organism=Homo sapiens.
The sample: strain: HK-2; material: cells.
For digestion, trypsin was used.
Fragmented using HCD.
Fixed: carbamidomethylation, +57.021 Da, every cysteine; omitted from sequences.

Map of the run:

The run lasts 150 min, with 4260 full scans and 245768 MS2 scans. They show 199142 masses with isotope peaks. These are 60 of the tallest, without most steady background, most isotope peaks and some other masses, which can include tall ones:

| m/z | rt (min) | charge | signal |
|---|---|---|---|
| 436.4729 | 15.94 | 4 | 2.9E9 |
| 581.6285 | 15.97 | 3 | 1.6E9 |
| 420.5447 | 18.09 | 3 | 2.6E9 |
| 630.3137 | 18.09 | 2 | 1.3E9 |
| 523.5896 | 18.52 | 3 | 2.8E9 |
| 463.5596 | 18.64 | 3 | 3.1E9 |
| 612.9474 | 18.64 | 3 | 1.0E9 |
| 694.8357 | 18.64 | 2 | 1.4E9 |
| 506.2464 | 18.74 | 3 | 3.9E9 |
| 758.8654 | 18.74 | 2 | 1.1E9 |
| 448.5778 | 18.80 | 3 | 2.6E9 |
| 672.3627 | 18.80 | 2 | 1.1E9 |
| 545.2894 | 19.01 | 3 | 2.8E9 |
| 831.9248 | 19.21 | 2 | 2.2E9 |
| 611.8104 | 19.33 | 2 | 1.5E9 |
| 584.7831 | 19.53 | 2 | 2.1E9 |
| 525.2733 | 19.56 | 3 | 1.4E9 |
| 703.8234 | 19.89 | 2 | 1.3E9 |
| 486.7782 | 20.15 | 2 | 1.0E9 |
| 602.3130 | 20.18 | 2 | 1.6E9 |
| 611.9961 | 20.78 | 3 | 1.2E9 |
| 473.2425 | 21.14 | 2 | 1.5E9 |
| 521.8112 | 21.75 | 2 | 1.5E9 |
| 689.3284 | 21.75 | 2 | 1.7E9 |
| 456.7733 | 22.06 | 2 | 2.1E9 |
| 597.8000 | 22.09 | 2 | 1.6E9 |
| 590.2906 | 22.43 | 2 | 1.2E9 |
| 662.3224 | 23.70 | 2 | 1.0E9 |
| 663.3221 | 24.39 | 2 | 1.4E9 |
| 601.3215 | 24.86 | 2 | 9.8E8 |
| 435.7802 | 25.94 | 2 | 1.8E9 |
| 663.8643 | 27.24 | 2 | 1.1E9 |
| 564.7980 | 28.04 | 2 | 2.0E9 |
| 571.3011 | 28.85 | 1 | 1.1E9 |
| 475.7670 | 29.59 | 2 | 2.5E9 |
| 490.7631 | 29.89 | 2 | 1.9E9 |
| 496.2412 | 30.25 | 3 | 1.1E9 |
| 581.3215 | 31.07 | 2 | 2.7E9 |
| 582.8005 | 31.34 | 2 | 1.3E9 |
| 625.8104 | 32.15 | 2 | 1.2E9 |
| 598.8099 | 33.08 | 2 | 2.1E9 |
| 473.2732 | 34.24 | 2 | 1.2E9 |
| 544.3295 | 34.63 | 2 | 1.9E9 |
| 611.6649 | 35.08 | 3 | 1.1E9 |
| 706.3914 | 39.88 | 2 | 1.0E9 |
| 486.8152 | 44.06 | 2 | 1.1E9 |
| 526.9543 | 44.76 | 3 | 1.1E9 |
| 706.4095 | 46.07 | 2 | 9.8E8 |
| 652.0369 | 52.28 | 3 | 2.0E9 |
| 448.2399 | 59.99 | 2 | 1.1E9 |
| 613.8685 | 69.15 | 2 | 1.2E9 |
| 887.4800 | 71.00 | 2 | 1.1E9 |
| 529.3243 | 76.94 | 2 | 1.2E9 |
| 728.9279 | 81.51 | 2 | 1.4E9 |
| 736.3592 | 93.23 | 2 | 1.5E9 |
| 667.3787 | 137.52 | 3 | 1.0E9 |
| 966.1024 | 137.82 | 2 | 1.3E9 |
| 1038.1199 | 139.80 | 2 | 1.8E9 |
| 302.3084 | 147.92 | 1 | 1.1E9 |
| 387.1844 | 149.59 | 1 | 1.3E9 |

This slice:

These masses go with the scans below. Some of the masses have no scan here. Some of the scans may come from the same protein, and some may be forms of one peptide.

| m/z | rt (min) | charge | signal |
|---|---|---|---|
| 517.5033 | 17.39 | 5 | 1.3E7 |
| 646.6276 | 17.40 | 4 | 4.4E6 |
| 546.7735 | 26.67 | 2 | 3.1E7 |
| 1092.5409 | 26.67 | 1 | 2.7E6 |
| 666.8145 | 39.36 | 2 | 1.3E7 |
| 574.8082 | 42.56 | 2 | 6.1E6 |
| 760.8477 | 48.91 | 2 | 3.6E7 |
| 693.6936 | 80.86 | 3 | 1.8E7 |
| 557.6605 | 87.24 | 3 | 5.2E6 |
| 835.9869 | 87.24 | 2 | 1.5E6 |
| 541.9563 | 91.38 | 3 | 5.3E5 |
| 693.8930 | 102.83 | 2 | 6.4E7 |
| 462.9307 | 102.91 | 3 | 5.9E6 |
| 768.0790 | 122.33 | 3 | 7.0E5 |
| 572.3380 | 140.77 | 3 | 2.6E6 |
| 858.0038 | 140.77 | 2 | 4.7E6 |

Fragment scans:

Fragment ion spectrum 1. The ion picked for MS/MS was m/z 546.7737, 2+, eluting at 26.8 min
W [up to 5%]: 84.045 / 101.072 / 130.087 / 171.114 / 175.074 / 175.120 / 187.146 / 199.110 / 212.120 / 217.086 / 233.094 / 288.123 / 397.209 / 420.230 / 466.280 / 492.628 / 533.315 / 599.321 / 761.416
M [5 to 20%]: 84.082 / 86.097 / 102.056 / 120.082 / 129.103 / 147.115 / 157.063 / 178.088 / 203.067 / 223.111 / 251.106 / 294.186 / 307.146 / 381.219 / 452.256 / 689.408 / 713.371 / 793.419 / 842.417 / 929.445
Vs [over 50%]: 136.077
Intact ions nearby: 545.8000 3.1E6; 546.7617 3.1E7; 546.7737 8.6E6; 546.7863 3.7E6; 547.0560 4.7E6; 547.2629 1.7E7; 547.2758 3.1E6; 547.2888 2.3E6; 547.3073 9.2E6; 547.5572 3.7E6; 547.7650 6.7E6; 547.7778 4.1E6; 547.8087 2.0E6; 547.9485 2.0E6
Top hit: SDEDILCLK (confidence 0.98)
Annotation: 84.045 -> imm. E-H2O, 84.082 -> imm. K-NH3, 86.097 -> imm. L/I, 102.056 -> imm. E, 129.103 -> y(1)-H2O, 130.087 -> y(1)-NH3, 147.115 -> y(1), 175.074 -> a(2), 203.067 -> b(2), 381.219 -> y(6)++, 420.230 -> y(3), 533.315 -> y(4), 761.416 -> y(6)

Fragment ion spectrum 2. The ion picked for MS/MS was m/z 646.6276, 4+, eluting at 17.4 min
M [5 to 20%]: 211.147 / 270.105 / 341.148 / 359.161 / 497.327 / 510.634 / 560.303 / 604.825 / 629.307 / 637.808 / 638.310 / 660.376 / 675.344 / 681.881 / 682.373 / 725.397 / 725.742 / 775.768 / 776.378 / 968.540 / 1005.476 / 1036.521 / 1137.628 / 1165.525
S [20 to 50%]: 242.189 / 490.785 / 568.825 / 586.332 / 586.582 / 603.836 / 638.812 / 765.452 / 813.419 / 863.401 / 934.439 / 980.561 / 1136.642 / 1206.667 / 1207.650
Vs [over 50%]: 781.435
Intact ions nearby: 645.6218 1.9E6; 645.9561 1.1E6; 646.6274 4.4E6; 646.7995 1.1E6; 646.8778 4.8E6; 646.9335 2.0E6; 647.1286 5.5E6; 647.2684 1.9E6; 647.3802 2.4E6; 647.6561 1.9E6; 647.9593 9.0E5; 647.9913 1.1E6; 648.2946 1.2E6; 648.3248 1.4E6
Top hit: LKPATDKDGKPLLPEPEEKPKPR (confidence 0.90)
Annotation: 211.147 -> PL internal, 242.189 -> b(2), 359.161 -> DKD internal, 490.785 -> y(8)++, 497.327 -> y(4), 510.634 -> y(13)+++, 586.332 -> y(21)++++, 586.582 -> y(21)++++ isotope, 603.836 -> y(10)++, 660.376 -> y(11)++, 725.397 -> y(19)+++, 765.452 -> y(13)++, 781.435 -> y(21)+++, 980.561 -> y(8), 1206.667 -> y(10)

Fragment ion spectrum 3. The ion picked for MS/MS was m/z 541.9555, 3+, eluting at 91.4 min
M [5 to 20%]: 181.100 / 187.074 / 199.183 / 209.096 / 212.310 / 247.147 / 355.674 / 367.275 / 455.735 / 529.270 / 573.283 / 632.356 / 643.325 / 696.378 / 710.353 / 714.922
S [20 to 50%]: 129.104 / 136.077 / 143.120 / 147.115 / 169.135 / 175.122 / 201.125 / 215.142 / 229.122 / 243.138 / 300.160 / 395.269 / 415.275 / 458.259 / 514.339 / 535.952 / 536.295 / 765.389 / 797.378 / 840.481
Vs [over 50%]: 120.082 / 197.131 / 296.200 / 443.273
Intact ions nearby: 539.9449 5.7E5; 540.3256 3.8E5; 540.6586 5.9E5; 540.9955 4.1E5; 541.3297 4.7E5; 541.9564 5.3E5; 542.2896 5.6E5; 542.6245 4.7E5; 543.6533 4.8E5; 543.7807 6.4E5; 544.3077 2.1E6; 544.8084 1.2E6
Top hit: QPIDIFLSHDWPR (confidence 0.99)
Annotation: 120.082 -> imm. F, 175.122 -> y(1), 209.096 -> b(2)-NH3, 355.674 -> y(5)++, 455.735 -> y(7)++, 458.259 -> y(3), 529.270 -> y(8)++, 535.952 -> precursor-H2O+++, 573.283 -> y(4), 643.325 -> y(10)++, 696.378 -> b(6)-H2O, 710.353 -> y(5), 797.378 -> y(6)

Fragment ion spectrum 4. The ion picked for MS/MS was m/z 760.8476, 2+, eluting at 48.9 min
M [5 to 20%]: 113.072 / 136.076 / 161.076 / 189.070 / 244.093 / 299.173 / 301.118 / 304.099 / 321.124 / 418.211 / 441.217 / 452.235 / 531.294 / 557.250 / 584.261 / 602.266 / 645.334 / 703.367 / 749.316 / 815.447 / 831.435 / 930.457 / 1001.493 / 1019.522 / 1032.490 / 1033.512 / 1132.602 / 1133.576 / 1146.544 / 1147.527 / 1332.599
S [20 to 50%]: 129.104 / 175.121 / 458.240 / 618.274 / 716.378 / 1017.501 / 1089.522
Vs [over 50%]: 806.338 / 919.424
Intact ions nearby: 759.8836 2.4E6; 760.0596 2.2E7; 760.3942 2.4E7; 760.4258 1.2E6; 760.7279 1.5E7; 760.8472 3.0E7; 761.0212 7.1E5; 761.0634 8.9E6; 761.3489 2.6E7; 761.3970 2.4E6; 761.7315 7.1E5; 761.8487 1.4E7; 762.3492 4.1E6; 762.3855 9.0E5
Top hit: GMDQGLLGMCPGER (confidence 0.99)
Annotation: 161.076 -> a(2), 175.121 -> y(1), 189.070 -> b(2), 244.093 -> DQ internal, 299.173 -> QGL internal, 301.118 -> DQG internal, 304.099 -> b(3), 441.217 -> y(4)-NH3, 458.240 -> y(4), 584.261 -> b(6)-H2O, 602.266 -> b(6), 618.274 -> y(5), 749.316 -> y(6), 806.338 -> y(7), 919.424 -> y(8), 1032.490 -> y(9), 1089.522 -> y(10), 1332.599 -> y(12)

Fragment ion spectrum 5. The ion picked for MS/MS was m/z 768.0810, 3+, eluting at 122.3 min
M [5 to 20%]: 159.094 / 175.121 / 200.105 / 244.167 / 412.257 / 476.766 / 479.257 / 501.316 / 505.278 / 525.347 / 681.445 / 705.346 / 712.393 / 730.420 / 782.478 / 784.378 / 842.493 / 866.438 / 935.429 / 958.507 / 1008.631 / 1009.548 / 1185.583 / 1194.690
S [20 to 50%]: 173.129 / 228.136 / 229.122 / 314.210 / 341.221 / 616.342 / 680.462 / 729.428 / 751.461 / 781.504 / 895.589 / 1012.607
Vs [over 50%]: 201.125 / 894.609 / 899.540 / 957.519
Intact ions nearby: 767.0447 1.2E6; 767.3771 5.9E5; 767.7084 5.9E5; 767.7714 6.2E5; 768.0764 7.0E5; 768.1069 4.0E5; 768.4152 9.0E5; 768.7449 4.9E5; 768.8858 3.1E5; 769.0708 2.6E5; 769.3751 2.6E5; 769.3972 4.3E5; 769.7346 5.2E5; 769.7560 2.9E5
Top hit: INPQTTEFCAQLGIIDINVR (confidence 0.90)
Annotation: 175.121 -> y(1), 228.136 -> b(2), 412.257 -> QLGI internal, 501.316 -> y(4), 616.342 -> y(5), 712.393 -> y(6)-NH3, 729.428 -> y(6), 784.378 -> b(7), 842.493 -> y(7), 866.438 -> y(15)-NH3++, 899.540 -> y(8), 1012.607 -> y(9), 1194.690 -> y(11)-NH3

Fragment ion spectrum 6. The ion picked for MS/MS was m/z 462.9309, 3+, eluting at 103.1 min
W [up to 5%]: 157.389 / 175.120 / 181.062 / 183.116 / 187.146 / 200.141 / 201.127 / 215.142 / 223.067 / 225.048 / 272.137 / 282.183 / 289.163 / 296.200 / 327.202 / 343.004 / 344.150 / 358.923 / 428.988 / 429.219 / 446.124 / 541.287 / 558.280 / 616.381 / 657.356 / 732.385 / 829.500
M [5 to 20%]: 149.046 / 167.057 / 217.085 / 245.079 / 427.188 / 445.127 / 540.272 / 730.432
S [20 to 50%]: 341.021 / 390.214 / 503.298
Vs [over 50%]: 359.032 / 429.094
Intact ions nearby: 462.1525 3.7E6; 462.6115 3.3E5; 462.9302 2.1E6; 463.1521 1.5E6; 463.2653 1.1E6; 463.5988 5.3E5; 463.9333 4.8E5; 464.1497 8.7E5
Top hit: DEVTIVNILTNR (confidence 0.99)
Annotation: 175.120 -> y(1), 217.085 -> a(2), 245.079 -> b(2), 272.137 -> y(2)-NH3, 289.163 -> y(2), 344.150 -> b(3), 390.214 -> y(3), 427.188 -> b(4)-H2O, 503.298 -> y(4), 540.272 -> b(5)-H2O, 558.280 -> b(5), 616.381 -> y(5), 657.356 -> b(6), 730.432 -> y(6), 829.500 -> y(7)

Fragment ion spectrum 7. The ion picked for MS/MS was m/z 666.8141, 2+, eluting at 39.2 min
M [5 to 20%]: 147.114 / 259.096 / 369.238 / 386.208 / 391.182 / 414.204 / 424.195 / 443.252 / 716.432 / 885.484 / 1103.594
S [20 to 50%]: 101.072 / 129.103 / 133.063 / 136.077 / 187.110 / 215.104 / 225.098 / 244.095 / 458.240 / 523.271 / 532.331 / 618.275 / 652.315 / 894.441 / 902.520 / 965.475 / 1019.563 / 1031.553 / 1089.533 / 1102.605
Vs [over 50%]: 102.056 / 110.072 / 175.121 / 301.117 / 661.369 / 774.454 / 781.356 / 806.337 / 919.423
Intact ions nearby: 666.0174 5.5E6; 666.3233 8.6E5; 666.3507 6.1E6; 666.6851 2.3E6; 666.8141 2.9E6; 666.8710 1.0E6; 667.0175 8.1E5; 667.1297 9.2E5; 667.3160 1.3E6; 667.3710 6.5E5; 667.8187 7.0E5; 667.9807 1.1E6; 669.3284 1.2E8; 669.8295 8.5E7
Against scan 4, the neutral mass is about 188.07 Da lighter. Shared peaks include scan 4's y(1), y(4), y(5), y(7), y(8) and y(10). Shifted by that mass: that scan's b(6) to 414.204 (b(4) here).
Top hit: DQGLLGMCPGER (confidence 0.99)
Annotation: 101.072 -> imm. Q, 102.056 -> imm. E, 175.121 -> y(1), 244.095 -> b(2), 301.117 -> b(3), 386.208 -> a(4), 414.204 -> b(4), 458.240 -> y(4), 618.275 -> y(5), 806.337 -> y(7), 919.423 -> y(8), 1089.533 -> y(10)

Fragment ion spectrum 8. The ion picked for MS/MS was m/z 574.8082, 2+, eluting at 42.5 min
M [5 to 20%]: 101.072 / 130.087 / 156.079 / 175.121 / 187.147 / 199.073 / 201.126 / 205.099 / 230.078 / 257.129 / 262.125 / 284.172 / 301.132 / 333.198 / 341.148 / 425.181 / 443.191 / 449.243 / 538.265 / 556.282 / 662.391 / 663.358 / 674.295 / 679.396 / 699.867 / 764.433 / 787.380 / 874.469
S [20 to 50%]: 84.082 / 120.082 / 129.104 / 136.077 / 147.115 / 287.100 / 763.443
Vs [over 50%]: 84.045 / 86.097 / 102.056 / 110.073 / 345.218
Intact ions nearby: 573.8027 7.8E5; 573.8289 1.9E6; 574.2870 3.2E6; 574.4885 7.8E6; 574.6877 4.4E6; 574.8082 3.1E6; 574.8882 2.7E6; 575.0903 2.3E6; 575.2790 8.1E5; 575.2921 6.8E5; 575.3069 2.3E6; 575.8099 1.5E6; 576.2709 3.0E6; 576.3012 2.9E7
Top hit: DNGVTGFIPTK (confidence 0.99)
Annotation: 84.082 -> imm. K-NH3, 86.097 -> imm. L/I, 120.082 -> imm. F, 129.104 -> y(1)-H2O, 130.087 -> y(1)-NH3, 147.115 -> y(1), 230.078 -> b(2), 287.100 -> b(3), 345.218 -> y(3), 662.391 -> y(6), 674.295 -> b(7)-NH3, 763.443 -> y(7), 787.380 -> b(8)-NH3

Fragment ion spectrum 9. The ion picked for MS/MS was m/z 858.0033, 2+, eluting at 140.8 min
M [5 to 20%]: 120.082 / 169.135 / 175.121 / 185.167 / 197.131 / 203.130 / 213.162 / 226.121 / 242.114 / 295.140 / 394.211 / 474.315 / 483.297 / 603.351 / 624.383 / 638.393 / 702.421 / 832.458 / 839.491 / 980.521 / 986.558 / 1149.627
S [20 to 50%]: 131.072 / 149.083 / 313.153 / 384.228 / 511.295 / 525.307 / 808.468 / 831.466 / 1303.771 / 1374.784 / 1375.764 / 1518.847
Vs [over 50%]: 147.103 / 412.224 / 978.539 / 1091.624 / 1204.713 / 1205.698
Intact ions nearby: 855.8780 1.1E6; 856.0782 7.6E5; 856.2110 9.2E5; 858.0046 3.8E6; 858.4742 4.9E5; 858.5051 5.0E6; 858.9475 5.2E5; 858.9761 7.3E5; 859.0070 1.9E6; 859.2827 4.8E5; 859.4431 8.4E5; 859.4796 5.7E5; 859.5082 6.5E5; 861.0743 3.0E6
Top hit: VPGSAVLLFEVELVSR (confidence 0.99)
Annotation: 120.082 -> imm. F, 169.135 -> a(2), 175.121 -> y(1), 185.167 -> VL-CO internal, 197.131 -> b(2), 213.162 -> VL internal, 313.153 -> PGSA internal, 384.228 -> a(5), 394.211 -> b(5)-H2O, 412.224 -> b(5), 474.315 -> y(4), 483.297 -> a(6), 511.295 -> b(6), 525.307 -> PGSAVL internal, 603.351 -> y(5), 624.383 -> b(7), 702.421 -> y(6), 808.468 -> y(15)++, 831.466 -> y(7), 978.539 -> y(8), 1091.624 -> y(9), 1204.713 -> y(10), 1303.771 -> y(11), 1518.847 -> y(14)

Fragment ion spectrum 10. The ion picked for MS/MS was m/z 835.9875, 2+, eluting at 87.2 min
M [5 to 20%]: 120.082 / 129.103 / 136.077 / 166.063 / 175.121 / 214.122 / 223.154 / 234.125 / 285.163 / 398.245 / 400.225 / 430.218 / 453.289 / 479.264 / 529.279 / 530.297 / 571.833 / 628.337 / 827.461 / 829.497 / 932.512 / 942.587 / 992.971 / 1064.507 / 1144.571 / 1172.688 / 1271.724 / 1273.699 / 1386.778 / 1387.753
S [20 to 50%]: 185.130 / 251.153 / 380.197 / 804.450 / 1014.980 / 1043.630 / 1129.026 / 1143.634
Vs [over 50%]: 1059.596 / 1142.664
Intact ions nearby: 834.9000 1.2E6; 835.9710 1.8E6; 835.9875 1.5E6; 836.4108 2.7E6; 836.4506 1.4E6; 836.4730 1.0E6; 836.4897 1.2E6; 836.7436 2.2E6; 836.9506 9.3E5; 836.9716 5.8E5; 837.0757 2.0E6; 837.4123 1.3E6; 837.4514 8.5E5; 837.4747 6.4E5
Against scan 6, the neutral mass is about 284.19 Da heavier. The peaks in common include that scan's y(1) and y(7). Shifted by that mass: that scan's b(3) to 628.337 (b(6) here).
Top hit: KGVDEVTIVNILTNR (confidence 0.90)
Annotation: 175.121 -> y(1), 400.225 -> b(4), 628.337 -> b(6), 827.461 -> precursor-NH3++, 829.497 -> y(7), 942.587 -> y(8), 1043.630 -> y(9), 1386.778 -> y(12)

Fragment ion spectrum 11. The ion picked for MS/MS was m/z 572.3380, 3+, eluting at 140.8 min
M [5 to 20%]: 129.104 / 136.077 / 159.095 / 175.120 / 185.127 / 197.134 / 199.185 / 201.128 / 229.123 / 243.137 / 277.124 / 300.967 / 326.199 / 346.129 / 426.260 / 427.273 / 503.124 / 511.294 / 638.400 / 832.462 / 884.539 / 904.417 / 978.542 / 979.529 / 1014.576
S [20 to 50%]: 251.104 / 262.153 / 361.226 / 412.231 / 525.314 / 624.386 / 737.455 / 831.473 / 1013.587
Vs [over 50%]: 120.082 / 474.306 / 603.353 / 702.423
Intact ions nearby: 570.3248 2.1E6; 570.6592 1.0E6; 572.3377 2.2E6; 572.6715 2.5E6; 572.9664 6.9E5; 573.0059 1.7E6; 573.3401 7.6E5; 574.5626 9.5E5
The same neutral mass as scan 9, at another charge and at about the same time. Recurring here: that scan's b(6), b(7), y(1), y(4), y(5), y(6), y(7) and y(8).
Top hit: VPGSAVLLFEVELVSR (confidence 0.99)
Annotation: 120.082 -> imm. F, 175.120 -> y(1), 197.134 -> b(2), 243.137 -> EL internal, 262.153 -> y(2), 277.124 -> FE internal, 361.226 -> y(3), 412.231 -> b(5), 474.306 -> y(4), 511.294 -> b(6), 603.353 -> y(5), 624.386 -> b(7), 702.423 -> y(6), 737.455 -> b(8), 831.473 -> y(7), 884.539 -> b(9), 978.542 -> y(8), 1013.587 -> b(10)

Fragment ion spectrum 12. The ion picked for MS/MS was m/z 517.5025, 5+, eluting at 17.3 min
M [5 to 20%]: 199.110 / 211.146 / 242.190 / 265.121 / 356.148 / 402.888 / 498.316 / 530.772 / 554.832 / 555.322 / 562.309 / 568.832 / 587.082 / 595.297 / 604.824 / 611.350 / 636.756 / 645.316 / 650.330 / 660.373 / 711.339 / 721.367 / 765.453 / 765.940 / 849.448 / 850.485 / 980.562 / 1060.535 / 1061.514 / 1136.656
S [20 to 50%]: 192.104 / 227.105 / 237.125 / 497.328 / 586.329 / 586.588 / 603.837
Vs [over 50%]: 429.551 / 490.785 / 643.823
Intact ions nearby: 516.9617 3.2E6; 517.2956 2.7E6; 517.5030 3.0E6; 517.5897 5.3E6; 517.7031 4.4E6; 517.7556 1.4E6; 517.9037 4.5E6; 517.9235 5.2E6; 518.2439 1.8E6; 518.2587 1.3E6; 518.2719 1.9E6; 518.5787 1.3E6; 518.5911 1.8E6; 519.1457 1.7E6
Same neutral mass as scan 2, in a different charge state and at about the same time. Recurring here: scan 2's b(2), y(4), y(8), y(8)++, y(10)++, y(11)++ and y(13)++.
Top hit: LKPATDKDGKPLLPEPEEKPKPR (confidence 0.90)
Annotation: 242.190 -> b(2), 356.148 -> EPE internal, 402.888 -> y(10)+++, 490.785 -> y(8)++, 497.328 -> y(4), 603.837 -> y(10)++, 660.373 -> y(11)++, 765.453 -> y(13)++, 980.562 -> y(8)

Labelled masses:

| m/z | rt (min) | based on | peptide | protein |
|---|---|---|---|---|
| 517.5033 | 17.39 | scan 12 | LKPATDKDGKPLLPEPEEKPKPR | CAST |
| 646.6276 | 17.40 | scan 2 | LKPATDKDGKPLLPEPEEKPKPR | CAST |
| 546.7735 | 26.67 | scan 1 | SDEDILCLK | SUPT6H |
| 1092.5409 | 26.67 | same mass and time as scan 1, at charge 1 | SDEDILCLK | SUPT6H |
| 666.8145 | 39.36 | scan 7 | DQGLLGMCPGER | FKBP10 |
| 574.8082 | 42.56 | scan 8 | DNGVTGFIPTK | SUPT6H |
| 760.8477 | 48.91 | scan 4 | GMDQGLLGMCPGER | FKBP10 |
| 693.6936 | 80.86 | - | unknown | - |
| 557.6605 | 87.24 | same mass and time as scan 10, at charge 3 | KGVDEVTIVNILTNR | ANXA2 |
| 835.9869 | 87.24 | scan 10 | KGVDEVTIVNILTNR | ANXA2 |
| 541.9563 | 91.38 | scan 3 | QPIDIFLSHDWPR | DBR1 |
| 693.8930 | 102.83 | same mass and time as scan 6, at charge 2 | DEVTIVNILTNR | ANXA2 |
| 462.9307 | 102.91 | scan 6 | DEVTIVNILTNR | ANXA2 |
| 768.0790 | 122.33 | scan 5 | INPQTTEFCAQLGIIDINVR | DBR1 |
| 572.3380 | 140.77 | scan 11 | VPGSAVLLFEVELVSR | FKBP10 |
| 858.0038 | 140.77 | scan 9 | VPGSAVLLFEVELVSR | FKBP10 |

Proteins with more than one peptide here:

- Scans 1 and 8: 2 peptides of Transcription elongation factor SPT6 (SUPT6H, Q7KZ85). These scans cover residues 933-941 and 1233-1243 of its 1726 residues.
- Scans 3 and 5: 2 peptides of Lariat debranching enzyme (DBR1, Q9UK59). These scans cover residues 166-178 and 363-382 of its 544 residues.
- Scans 4, 7, 9 and 11: 3 peptides of Peptidyl-prolyl cis-trans isomerase FKBP10 (FKBP10, Q96AY3). These scans cover residues 213-226 and 470-485 of its 582 residues.
- Scans 6 and 10: 2 peptides of Annexin A2 (ANXA2, P07355). These scans cover residues 49-63 of its 339 residues.